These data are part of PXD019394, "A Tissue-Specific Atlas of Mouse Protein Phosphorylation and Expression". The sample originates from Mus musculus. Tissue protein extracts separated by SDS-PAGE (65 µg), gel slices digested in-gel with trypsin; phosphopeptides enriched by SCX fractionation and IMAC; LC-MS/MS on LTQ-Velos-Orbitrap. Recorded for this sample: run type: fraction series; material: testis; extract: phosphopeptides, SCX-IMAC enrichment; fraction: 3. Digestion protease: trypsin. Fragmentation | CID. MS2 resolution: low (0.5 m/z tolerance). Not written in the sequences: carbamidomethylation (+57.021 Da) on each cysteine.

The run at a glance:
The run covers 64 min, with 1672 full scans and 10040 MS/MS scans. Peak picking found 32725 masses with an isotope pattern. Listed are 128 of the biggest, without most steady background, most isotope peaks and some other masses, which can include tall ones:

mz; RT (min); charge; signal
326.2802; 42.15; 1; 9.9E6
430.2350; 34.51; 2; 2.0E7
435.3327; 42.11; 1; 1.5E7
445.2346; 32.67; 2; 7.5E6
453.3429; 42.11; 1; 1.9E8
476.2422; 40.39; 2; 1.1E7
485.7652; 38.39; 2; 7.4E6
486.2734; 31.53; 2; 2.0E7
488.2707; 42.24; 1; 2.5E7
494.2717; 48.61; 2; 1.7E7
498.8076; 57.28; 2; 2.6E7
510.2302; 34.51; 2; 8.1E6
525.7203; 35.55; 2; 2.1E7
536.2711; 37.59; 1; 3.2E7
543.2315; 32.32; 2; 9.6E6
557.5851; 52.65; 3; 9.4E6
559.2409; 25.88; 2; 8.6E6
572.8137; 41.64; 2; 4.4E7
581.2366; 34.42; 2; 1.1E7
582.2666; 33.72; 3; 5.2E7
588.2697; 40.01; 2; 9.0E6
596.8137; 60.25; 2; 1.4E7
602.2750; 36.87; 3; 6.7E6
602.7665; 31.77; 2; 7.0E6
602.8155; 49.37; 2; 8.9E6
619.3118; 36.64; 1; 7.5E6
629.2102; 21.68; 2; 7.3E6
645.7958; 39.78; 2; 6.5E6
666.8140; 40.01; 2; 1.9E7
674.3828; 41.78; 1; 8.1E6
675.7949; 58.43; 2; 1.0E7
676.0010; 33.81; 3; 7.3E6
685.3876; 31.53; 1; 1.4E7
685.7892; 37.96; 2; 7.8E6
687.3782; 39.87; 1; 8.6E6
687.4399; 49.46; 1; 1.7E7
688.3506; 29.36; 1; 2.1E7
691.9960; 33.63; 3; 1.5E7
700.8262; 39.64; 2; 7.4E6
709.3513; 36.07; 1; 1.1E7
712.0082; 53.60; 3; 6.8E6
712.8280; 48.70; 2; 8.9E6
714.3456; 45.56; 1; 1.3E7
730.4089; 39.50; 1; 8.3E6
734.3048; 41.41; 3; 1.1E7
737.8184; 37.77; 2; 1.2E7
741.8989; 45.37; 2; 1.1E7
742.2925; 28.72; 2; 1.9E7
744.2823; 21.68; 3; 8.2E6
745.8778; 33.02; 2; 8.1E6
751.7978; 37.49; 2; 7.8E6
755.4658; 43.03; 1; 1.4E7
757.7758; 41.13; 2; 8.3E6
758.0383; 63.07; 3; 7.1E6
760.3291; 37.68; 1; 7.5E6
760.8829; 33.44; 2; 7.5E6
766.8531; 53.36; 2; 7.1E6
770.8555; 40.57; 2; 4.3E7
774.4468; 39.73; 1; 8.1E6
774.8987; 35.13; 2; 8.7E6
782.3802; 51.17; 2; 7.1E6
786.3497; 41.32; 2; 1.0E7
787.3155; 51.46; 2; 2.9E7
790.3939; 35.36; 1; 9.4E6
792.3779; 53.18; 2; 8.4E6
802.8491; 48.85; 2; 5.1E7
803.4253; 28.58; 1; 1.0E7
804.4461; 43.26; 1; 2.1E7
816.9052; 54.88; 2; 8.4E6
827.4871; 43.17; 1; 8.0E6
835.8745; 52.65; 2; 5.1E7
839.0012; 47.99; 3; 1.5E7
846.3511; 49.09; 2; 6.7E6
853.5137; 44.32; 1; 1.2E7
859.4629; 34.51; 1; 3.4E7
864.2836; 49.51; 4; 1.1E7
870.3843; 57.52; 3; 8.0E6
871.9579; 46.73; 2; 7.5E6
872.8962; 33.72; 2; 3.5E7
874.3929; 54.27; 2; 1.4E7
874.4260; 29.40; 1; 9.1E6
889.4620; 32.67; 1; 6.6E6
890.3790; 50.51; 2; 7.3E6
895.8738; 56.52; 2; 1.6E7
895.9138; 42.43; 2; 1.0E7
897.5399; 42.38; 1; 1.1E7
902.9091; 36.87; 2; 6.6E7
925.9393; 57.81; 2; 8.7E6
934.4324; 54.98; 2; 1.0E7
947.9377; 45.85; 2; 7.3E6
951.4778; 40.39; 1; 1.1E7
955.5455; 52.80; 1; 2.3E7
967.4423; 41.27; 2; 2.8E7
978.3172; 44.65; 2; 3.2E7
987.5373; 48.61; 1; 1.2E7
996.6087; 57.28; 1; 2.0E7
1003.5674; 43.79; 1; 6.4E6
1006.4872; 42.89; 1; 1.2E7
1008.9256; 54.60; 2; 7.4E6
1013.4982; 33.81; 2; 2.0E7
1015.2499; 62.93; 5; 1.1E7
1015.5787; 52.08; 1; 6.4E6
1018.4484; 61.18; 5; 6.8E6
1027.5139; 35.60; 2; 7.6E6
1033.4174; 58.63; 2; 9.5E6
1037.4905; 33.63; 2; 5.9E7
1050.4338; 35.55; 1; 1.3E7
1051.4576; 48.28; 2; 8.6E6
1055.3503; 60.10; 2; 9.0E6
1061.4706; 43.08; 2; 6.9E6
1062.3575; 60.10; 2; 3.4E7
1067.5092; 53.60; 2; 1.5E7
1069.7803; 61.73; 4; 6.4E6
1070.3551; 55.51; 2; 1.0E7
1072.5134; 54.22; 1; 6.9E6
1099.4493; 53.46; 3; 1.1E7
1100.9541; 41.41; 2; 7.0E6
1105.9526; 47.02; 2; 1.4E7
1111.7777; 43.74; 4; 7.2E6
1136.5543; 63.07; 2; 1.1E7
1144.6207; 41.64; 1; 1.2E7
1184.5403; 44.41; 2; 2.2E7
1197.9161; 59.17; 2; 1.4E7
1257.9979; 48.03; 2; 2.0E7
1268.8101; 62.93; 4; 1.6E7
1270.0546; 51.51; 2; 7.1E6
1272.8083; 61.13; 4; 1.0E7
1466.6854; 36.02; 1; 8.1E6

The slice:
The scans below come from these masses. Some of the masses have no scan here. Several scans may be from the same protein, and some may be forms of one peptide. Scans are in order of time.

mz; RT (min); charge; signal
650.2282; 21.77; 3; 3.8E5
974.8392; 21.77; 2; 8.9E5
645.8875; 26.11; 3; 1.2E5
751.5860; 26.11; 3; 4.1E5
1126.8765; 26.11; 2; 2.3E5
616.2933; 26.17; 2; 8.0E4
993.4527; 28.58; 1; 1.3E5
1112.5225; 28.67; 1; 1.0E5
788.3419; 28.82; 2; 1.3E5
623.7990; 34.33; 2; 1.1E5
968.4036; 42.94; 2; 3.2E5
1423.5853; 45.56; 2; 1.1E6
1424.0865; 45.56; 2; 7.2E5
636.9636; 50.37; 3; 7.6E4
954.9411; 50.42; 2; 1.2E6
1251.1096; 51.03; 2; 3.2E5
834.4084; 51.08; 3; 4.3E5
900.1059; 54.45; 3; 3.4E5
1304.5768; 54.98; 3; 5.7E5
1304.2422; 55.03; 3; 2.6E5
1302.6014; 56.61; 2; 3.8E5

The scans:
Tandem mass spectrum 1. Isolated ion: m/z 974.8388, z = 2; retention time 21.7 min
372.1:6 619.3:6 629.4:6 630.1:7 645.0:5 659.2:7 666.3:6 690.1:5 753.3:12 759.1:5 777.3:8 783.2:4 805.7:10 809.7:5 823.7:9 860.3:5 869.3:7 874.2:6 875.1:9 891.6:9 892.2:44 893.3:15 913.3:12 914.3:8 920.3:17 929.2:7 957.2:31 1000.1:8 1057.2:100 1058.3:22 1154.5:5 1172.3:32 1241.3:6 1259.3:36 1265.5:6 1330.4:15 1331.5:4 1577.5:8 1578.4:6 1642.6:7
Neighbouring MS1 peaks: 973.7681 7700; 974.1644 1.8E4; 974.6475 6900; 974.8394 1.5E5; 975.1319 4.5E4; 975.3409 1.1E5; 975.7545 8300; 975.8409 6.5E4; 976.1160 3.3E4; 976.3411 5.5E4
Matches:
  PNCSCASDGSCSCAGACK (confidence 0.99)
From: Metallothionein-2 (Mt2, P02798)
Fragment assignments:
372.1  b3
619.3  b5
630.1  y12++
666.3  y6
690.1  b6
753.3  y7
759.1  b7-H2O
777.3  b7
860.3  y16-H2O++
869.3  y16++
874.2  b8-H2O
875.1  b8-NH3
892.2  b8
893.3  b8 isotope
913.3  y8
914.3  y8 isotope
1000.1  y9
1057.2  y10
1058.3  y10 isotope
1154.5  y11-H2O
1172.3  y11
1241.3  y12-H2O
1259.3  y12
1265.5  b12-H2O
1330.4  y13
1331.5  y13 isotope
1577.5  y15
1578.4  y15 isotope
1642.6  b16

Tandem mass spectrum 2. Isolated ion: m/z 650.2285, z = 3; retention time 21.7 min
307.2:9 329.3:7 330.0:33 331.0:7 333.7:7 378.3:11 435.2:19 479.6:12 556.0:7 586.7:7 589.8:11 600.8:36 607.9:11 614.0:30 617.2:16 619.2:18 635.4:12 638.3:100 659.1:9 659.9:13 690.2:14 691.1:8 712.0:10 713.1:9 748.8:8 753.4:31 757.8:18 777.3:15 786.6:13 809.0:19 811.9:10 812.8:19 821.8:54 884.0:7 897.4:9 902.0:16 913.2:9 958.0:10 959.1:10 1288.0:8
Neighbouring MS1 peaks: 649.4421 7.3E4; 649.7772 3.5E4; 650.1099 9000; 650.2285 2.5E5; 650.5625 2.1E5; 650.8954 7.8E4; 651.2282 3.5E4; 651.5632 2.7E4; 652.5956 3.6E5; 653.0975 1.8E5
Same neutral mass as scan 1, at another charge and at about the same time. The peaks in common include scan 1's b5, b6, b7 and y7.
Matches:
  PNCSCASDGSCSCAGACK (confidence 0.99)
From: Metallothionein-2 (Mt2, P02798)
Fragment assignments:
307.2  y2
333.7  y6++
378.3  y3
435.2  y4
586.7  y11++
589.8  b11-H2O++
619.2  b5
690.2  b6
691.1  b6 isotope
748.8  b14-H2O++
753.4  y7
757.8  b14++
777.3  b7
786.6  b15++
812.8  b16-H2O++
821.8  b16++
902.0  b17++

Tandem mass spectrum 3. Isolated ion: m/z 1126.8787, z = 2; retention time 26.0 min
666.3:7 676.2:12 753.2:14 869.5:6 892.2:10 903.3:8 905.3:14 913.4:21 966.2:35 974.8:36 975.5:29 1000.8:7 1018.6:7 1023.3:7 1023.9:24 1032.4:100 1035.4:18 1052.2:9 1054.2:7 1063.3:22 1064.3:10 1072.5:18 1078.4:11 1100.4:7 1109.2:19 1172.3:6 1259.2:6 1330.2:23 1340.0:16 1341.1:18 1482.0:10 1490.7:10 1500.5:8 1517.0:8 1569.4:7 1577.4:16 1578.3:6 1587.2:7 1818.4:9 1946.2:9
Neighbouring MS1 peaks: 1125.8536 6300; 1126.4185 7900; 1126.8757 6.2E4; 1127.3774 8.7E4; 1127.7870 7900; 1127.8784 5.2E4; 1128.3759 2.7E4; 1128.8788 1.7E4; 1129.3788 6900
Against scan 1, this peptide measures about 304.08 Da heavier. Shared peaks include that scan's y6, y7, y8, y11, y12, y13, y15 and y16++. Shifted by that mass: that scan's b3 to 676.2 (b5 here).
Matches:
  [+42.0106]-M[+15.9949]DPNCSCASDGSCSCAGACK (confidence 0.99)
From: Metallothionein-2 (Mt2, P02798)
Fragment assignments:
666.3  y6
676.2  b5
753.2  y7
869.5  y16++
905.3  b7-H2O
913.4  y8
966.2  a8
974.8  y18++
1023.3  y19-H2O++
1032.4  y19++
1063.3  b9-H2O
1172.3  y11
1259.2  y12
1330.2  y13
1500.5  b13
1569.4  b14-H2O
1577.4  y15
1578.3  y15 isotope
1587.2  b14
1818.4  b16

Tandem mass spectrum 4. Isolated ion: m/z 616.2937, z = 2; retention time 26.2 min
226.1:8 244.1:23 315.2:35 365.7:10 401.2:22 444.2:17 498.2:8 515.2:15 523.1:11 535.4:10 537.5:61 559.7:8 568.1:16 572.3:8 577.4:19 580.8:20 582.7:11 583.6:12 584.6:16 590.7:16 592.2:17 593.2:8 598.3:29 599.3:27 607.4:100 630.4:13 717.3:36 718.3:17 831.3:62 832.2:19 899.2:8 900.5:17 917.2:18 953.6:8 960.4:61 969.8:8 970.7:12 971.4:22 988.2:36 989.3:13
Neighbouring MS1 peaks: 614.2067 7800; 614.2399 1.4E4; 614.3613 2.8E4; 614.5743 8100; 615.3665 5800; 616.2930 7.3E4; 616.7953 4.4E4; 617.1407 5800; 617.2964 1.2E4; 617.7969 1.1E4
Matches:
  ASIENSDAEAPK (confidence 0.99)
From: Ribosome quality control complex subunit NEMF (Nemf, Q8CCP0)
Fragment assignments:
226.1  y2-H2O
244.1  y2 or a3
315.2  y3
401.2  b4
444.2  y4
515.2  y5 or b5
537.5  y10++
580.8  y11++
607.4  p-H2O++
630.4  y6
717.3  y7
718.3  y7 isotope
831.3  y8
832.2  y8 isotope
917.2  b9
960.4  y9
971.4  b10-NH3
988.2  b10
989.3  b10 isotope

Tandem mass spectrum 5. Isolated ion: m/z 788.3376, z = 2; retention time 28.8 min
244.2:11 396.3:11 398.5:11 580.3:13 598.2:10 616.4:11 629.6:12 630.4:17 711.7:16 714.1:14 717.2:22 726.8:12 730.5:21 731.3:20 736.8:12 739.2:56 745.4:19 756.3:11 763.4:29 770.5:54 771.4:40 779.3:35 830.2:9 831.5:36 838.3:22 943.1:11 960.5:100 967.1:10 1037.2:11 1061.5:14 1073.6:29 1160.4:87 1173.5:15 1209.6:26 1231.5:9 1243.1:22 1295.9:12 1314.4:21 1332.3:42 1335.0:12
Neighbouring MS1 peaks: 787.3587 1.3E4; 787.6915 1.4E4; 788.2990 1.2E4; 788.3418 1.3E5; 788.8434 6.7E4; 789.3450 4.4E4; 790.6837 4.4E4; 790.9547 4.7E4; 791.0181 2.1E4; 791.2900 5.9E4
Compared with scan 4, the neutral mass is about 344.09 Da heavier. Recurring here: that scan's y6, y7, y8 and y9. Moved by the same mass: that scan's b4 to 745.4 (b8 here).
Matches:
  GDGDASIENSDAEAPK (confidence 0.99)
From: Ribosome quality control complex subunit NEMF (Nemf, Q8CCP0)
Fragment assignments:
244.2  y2
598.2  b7-H2O
616.4  b7 or y12++
630.4  y6
717.2  y7
745.4  b8
779.3  p-H2O++
831.5  y8
960.5  y9
1061.5  b11
1073.6  y10
1160.4  y11
1231.5  y12
1314.4  b14-H2O

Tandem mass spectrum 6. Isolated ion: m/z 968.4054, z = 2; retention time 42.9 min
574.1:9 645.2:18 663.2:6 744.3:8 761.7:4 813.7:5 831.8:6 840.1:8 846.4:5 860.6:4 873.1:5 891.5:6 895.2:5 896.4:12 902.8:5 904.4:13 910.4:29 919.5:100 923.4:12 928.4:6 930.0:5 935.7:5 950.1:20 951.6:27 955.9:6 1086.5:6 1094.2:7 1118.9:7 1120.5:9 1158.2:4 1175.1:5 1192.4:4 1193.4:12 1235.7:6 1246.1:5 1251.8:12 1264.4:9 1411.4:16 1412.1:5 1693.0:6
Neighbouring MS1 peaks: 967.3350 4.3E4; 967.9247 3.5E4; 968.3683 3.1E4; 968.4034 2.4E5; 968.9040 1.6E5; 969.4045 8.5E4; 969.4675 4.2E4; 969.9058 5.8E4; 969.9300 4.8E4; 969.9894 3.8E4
Matches:
  TGS[+79.9663]AQCMTQFVASENPK (confidence 0.60)
  T[+79.9663]GSAQCMTQFVASENPK (confidence 0.35)
The fragments leave the site open.
From: Breast cancer type 1 susceptibility protein homolog (Brca1, P48754)
Fragment assignments, taking the likeliest candidate:
574.1  y5
645.2  y6
744.3  y7
891.5  y8
919.5  p-H3PO4++
1094.2  b10-H3PO4
1120.5  y10
1192.4  b10
1193.4  b11-H3PO4
1251.8  y11
1264.4  b12-H3PO4
1411.4  y12

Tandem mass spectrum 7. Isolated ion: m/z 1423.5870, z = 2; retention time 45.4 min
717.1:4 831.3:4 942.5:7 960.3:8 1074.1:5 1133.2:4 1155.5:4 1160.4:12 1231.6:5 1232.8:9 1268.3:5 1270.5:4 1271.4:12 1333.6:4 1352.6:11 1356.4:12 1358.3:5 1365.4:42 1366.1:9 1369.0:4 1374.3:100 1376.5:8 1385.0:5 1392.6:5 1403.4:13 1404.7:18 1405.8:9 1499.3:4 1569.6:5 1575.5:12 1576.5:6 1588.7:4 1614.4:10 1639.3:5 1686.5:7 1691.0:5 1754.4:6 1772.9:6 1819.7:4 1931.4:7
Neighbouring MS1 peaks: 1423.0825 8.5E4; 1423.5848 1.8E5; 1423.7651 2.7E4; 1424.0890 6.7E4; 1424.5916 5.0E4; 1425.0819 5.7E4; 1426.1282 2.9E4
Matches:
  NPYLLS[+79.9663]EEEDGDGDASIENSDAEAPK isolated at M+1 (confidence 0.75)
  NPY[+79.9663]LLSEEEDGDGDASIENSDAEAPK isolated at M+1 (confidence 0.25)
The fragments leave the site open.
From: Ribosome quality control complex subunit NEMF (Nemf, Q8CCP0)
Fragment assignments, taking the likeliest candidate:
717.1  y7
831.3  y8
942.5  y9-H2O
960.3  y9
1074.1  y21-H3PO4++
1155.5  b9
1160.4  y11
1231.6  y12
1268.3  y24-H3PO4++
1270.5  b10
1366.1  y25++
1374.3  p-H3PO4++
1403.4  y14
1499.3  b13
1575.5  y16
1576.5  y16 isotope
1614.4  b14
1754.4  b16-H2O
1819.7  y18

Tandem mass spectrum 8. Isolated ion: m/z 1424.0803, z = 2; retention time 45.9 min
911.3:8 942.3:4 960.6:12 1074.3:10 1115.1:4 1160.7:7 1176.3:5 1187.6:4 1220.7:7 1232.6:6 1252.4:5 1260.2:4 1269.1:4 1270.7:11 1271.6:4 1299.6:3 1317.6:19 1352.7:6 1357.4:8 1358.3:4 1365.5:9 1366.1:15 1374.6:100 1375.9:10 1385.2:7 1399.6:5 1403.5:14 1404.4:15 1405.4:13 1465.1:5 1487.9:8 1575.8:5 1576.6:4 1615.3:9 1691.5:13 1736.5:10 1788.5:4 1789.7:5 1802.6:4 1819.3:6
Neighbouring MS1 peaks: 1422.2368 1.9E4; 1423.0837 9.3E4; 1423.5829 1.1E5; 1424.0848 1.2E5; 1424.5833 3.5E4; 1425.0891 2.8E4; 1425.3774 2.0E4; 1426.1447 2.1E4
Matches: none found

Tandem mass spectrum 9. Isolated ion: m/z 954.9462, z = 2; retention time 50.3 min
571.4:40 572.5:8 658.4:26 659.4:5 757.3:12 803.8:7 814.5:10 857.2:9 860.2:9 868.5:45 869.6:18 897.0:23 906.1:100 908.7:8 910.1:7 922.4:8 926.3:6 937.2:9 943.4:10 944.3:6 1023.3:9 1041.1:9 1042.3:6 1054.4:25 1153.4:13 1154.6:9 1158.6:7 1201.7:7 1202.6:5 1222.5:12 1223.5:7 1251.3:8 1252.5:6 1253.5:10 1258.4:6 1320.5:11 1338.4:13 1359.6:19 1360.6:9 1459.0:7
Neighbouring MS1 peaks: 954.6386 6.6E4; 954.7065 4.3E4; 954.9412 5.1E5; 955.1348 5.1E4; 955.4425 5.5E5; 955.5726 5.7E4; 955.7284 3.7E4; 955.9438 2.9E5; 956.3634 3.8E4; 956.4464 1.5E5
Matches:
  S[+79.9663]PGEVTGFGEPLSPGEIR (confidence 0.98)
From: Bromodomain containing 10 (Brd10, H3BKP8)
Fragment assignments:
571.4  y5
572.5  y5 isotope
658.4  y6
659.4  y6 isotope
757.3  b8-H3PO4
868.5  y8
869.6  y8 isotope
906.1  p-H3PO4++
943.4  b10-H3PO4
944.3  b10-H3PO4 isotope
1023.3  b10-H2O
1041.1  b10
1042.3  b10 isotope
1054.4  y10
1153.4  b12-H3PO4
1154.6  b12-H3PO4 isotope
1201.7  y11
1202.6  y11 isotope
1251.3  b12
1252.5  b12 isotope
1258.4  y12
1320.5  b13-H2O
1338.4  b13
1359.6  y13
1360.6  y13 isotope

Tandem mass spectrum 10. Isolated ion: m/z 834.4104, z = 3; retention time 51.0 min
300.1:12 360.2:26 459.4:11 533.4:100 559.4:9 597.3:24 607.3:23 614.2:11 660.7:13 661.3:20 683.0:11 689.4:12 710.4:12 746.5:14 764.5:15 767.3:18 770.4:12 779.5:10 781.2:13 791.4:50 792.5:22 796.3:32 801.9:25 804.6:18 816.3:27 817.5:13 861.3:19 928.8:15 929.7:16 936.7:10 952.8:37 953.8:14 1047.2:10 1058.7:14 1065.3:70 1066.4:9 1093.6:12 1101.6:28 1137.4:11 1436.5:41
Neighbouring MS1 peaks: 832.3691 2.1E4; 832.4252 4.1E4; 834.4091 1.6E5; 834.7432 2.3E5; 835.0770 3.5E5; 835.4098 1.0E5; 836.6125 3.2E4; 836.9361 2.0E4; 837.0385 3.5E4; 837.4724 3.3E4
Matches:
  SLVSPIPSPTGTISVPNSCPAS[+79.9663]PR (confidence 0.90)
From: Forkhead box protein K1 (Foxk1, P42128)
Fragment assignments:
300.1  b3
533.4  y9++
597.3  b6
607.3  y5
683.0  y12++
767.3  y6
781.2  b8
801.9  p-H3PO4+++
861.3  y16++
952.8  y18++
1065.3  y9
1066.4  y9 isotope
1101.6  y21++
1137.4  b12
1436.5  b15

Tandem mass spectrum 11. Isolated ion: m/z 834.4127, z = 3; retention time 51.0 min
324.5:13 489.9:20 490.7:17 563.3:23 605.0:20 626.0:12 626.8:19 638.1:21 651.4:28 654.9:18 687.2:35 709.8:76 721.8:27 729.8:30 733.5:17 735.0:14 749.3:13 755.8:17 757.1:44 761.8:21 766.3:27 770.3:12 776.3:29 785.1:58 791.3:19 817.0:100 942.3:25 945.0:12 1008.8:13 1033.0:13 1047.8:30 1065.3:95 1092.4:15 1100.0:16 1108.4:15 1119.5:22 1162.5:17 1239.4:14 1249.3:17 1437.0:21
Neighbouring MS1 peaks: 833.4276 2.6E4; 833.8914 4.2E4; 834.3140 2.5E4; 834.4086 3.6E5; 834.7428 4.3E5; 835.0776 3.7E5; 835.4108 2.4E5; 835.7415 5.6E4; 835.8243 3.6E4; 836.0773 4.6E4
Matches:
  SLVSPIPSPTGTISVPNS[+79.9663]CPASPR (confidence 0.55)
  SLVSPIPSPTGTISVPNSCPAS[+79.9663]PR (confidence 0.30)
  something else (confidence 0.15)
The fragments leave the site open.
From: Forkhead box protein K1 (Foxk1, P42128)
Fragment assignments, taking the likeliest candidate:
626.0  b13++
687.2  y6
709.8  b15-H2O++
733.5  y13++
761.8  y14++
1065.3  y9
1092.4  y21-H2O++
1119.5  b12-H2O

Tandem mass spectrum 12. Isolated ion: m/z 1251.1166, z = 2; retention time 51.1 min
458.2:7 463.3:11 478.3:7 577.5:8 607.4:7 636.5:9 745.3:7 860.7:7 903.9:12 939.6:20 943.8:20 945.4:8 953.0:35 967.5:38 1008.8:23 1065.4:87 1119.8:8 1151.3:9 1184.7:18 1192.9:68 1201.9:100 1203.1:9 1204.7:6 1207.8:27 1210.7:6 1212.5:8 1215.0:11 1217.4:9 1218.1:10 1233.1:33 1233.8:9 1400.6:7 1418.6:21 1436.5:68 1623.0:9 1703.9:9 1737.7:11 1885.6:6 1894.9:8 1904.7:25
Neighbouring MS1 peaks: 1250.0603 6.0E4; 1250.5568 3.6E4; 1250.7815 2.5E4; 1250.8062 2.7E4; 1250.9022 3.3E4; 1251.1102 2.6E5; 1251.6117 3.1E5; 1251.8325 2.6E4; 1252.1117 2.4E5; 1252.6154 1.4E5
Same neutral mass as scan 10, at another charge and at about the same time. The peaks in common include scan 10's b15, y5, y9 and y18++.
Matches:
  SLVSPIPSPTGTISVPNSCPAS[+79.9663]PR (confidence 0.85)
  something else (confidence 0.15)
From: Forkhead box protein K1 (Foxk1, P42128)
Fragment assignments:
607.4  y5
860.7  y16++
903.9  y18-H3PO4++
943.8  y18-H2O++
953.0  y18++
967.5  y9-H3PO4
1008.8  y20-H3PO4++
1065.4  y9
1151.3  y22++
1201.9  p-H3PO4++
1207.8  y23++
1418.6  b15-H2O
1436.5  b15
1894.9  b19
1904.7  y18

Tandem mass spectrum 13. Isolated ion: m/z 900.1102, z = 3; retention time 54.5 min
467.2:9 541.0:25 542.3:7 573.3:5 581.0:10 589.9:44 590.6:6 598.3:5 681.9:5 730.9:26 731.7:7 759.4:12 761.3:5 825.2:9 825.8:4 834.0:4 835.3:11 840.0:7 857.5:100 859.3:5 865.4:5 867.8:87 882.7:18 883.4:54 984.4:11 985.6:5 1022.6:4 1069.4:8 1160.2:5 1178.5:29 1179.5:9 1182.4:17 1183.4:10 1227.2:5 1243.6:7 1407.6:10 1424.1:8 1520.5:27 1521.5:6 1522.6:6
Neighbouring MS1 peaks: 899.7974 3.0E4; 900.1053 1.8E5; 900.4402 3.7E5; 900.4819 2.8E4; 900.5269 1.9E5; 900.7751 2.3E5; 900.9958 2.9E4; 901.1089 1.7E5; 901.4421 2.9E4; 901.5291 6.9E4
Matches:
  [-17.0265]-QDDS[+79.9663]PPRPIIGPALPPGFIKS[+79.9663]PQK (confidence 0.90)
From: GPALPP motifs-containing protein 1 (Gpalpp1, Q69ZC8)
Fragment assignments:
541.0  y10-H3PO4++ or y9++
589.9  y10++
859.3  b7
867.8  p-H3PO4+++
984.4  y8
1069.4  b9
1178.5  y10
1179.5  y10 isotope
1182.4  b10
1183.4  b10 isotope
1407.6  b13

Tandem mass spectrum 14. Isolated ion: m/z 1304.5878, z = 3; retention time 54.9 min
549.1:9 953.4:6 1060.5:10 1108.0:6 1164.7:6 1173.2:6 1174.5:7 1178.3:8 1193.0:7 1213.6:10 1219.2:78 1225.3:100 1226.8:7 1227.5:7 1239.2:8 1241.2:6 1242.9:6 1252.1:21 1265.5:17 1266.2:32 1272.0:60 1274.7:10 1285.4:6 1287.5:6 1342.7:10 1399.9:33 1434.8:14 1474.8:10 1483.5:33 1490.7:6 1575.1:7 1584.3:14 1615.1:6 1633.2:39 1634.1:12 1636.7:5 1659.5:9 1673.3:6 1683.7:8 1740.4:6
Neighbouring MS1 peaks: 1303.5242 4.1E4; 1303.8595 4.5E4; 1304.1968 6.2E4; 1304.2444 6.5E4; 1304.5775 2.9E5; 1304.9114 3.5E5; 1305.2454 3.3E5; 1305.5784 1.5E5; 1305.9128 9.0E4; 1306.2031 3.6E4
Matches:
  GT[+79.9663]PPLTPSDS[+79.9663]PQARPAASAMDEDALTLEELEEQQR isolated at M+1 (confidence 0.65)
  GT[+79.9663]PPLTPS[+79.9663]DSPQARPAASAMDEDALTLEELEEQQR isolated at M+1 (confidence 0.05)
  GT[+79.9663]PPLTPSDSPQARPAAS[+79.9663]AMDEDALTLEELEEQQR isolated at M+1 (confidence 0.05)
  GT[+79.9663]PPLTPSDSPQ[+0.9840]ARPAAS[+79.9663]AMDEDALTLEELEEQQR (confidence 0.05)
  something else (confidence 0.20)
From: Zinc finger CCHC domain-containing protein 8 (Zcchc8, Q9CYA6)
Fragment assignments, taking the likeliest candidate:
549.1  b6-H3PO4
1060.5  y8
1164.7  y21-H2O++
1178.3  b23-H3PO4++
1213.6  b24-H3PO4++
1225.3  y33+++
1272.0  p-H3PO4+++
1274.7  y10
1285.4  y34+++
1287.5  y23++
1399.9  y25++
1483.5  y26++
1490.7  b28++
1575.1  y28-H2O++
1584.3  y28++
1633.2  y29++
1683.7  y30++

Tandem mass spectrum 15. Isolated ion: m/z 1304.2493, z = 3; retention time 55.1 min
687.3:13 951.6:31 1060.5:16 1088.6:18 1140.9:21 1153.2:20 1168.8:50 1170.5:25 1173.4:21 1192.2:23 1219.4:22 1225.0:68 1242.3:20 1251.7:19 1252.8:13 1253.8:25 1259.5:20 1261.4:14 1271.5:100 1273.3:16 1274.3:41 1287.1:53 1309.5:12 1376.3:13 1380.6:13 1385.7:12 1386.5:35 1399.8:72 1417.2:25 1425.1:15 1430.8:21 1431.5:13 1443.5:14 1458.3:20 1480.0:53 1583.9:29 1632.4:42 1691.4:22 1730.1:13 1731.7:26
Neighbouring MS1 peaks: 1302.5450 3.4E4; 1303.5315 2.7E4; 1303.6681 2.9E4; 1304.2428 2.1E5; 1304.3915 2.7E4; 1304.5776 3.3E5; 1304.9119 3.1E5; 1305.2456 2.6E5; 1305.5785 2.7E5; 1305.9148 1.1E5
Matches:
  GT[+79.9663]PPLTPSDS[+79.9663]PQARPAASAMDEDALTLEELEEQQR (confidence 0.40)
  GT[+79.9663]PPLTPS[+79.9663]DSPQARPAASAMDEDALTLEELEEQQR (confidence 0.15)
  GTPPLT[+79.9663]PSDS[+79.9663]PQARPAASAMDEDALTLEELEEQQR (confidence 0.15)
  GT[+79.9663]PPLT[+79.9663]PSDSPQARPAASAMDEDALTLEELEEQQR (confidence 0.10)
  something else (confidence 0.20)
The fragments leave the site open.
From: Zinc finger CCHC domain-containing protein 8 (Zcchc8, Q9CYA6), if the peptide is right
Fragment assignments, taking the likeliest candidate:
1173.4  y9
1225.0  y33+++
1242.3  y22-H2O++
1251.7  y22++
1253.8  b24-NH3++ or b24-H2O++
1271.5  p-H3PO4+++
1274.3  y10
1287.1  y23++
1399.8  y25++
1458.3  y12
1583.9  y28++ or y29-H3PO4++
1632.4  y29++
1691.4  b32-H3PO4++
1731.7  b32-H2O++

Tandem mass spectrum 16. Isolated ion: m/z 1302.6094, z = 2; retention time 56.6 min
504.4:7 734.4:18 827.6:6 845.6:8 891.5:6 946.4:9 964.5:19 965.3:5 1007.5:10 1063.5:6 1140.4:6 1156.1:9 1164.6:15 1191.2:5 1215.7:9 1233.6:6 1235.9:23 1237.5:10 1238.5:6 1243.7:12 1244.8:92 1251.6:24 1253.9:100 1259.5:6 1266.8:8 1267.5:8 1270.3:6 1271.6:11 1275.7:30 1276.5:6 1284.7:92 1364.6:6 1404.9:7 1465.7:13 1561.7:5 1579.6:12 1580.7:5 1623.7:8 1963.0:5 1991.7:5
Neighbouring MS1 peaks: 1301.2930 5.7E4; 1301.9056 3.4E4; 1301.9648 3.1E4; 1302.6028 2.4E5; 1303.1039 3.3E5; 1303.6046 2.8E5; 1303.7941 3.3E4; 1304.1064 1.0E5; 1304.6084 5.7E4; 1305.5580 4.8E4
Matches:
  VPS[+79.9663]SGSSTLENTLSTVTETETLDR (confidence 0.20)
  VPSSGSS[+79.9663]TLENTLSTVTETETLDR (confidence 0.20)
  VPSS[+79.9663]GSSTLENTLSTVTETETLDR (confidence 0.20)
  VPSSGS[+79.9663]STLENTLSTVTETETLDR (confidence 0.15)
  something else (confidence 0.25)
The fragments leave the site open.
From: Protein TALPID3 (Talpid3, E9PV87), if the peptide is right
Fragment assignments, taking the likeliest candidate:
504.4  y4
734.4  y6
946.4  y8-H2O
964.5  y8
965.3  y8 isotope
1007.5  b10-H2O
1063.5  y9
1156.1  y22-H3PO4++
1164.6  y10
1233.6  y11-H2O
1251.6  y11
1253.9  p-H3PO4++
1364.6  y12
1465.7  y13
1561.7  y14-H2O
1579.6  y14
1580.7  y14 isotope
1623.7  b16-NH3

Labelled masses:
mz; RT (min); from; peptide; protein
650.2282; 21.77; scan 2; PNCSCASDGSCSCAGACK; Mt2
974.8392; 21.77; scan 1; PNCSCASDGSCSCAGACK; Mt2
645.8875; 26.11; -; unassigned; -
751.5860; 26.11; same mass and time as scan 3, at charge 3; [+42.0106]-M[+15.9949]DPNCSCASDGSCSCAGACK; Mt2
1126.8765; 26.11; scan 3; [+42.0106]-M[+15.9949]DPNCSCASDGSCSCAGACK; Mt2
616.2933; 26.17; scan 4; ASIENSDAEAPK; Nemf
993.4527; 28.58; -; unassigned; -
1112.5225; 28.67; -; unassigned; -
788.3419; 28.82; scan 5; GDGDASIENSDAEAPK; Nemf
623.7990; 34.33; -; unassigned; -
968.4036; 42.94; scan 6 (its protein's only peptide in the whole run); TGS[+79.9663]AQCMTQFVASENPK (site uncertain); Brca1 (rests on one peptide)
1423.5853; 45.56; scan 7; NPYLLS[+79.9663]EEEDGDGDASIENSDAEAPK isolated at M+1 (site uncertain); Nemf
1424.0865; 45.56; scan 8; unassigned; -
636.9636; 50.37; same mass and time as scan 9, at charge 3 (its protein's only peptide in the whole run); S[+79.9663]PGEVTGFGEPLSPGEIR; Brd10 (rests on one peptide)
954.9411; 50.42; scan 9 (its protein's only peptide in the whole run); S[+79.9663]PGEVTGFGEPLSPGEIR; Brd10 (rests on one peptide)
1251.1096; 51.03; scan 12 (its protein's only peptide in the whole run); SLVSPIPSPTGTISVPNSCPAS[+79.9663]PR; Foxk1 (rests on one peptide)
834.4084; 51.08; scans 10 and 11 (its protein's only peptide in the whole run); SLVSPIPSPTGTISVPNSCPAS[+79.9663]PR; Foxk1 (rests on one peptide)
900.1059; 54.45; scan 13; [-17.0265]-QDDS[+79.9663]PPRPIIGPALPPGFIKS[+79.9663]PQK; Gpalpp1
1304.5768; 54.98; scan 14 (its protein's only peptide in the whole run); GT[+79.9663]PPLTPSDS[+79.9663]PQARPAASAMDEDALTLEELEEQQR isolated at M+1 (modification uncertain); Zcchc8 (rests on one peptide)
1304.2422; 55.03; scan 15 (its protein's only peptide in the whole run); GT[+79.9663]PPLTPSDS[+79.9663]PQARPAASAMDEDALTLEELEEQQR (only a guess); Zcchc8, if the peptide is right (rests on one peptide)
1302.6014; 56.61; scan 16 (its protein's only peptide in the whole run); VPS[+79.9663]SGSSTLENTLSTVTETETLDR (only a guess); Talpid3, if the peptide is right (rests on one peptide)

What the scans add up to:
- Scans 1, 2 and 3: 2 peptides of Metallothionein-2 (Mt2, P02798). These scans cover residues 1-20 of its 61 residues.
- Scans 4, 5 and 7: 3 peptides of Ribosome quality control complex subunit NEMF (Nemf, Q8CCP0). These scans cover residues 412-437 of its 1064 residues.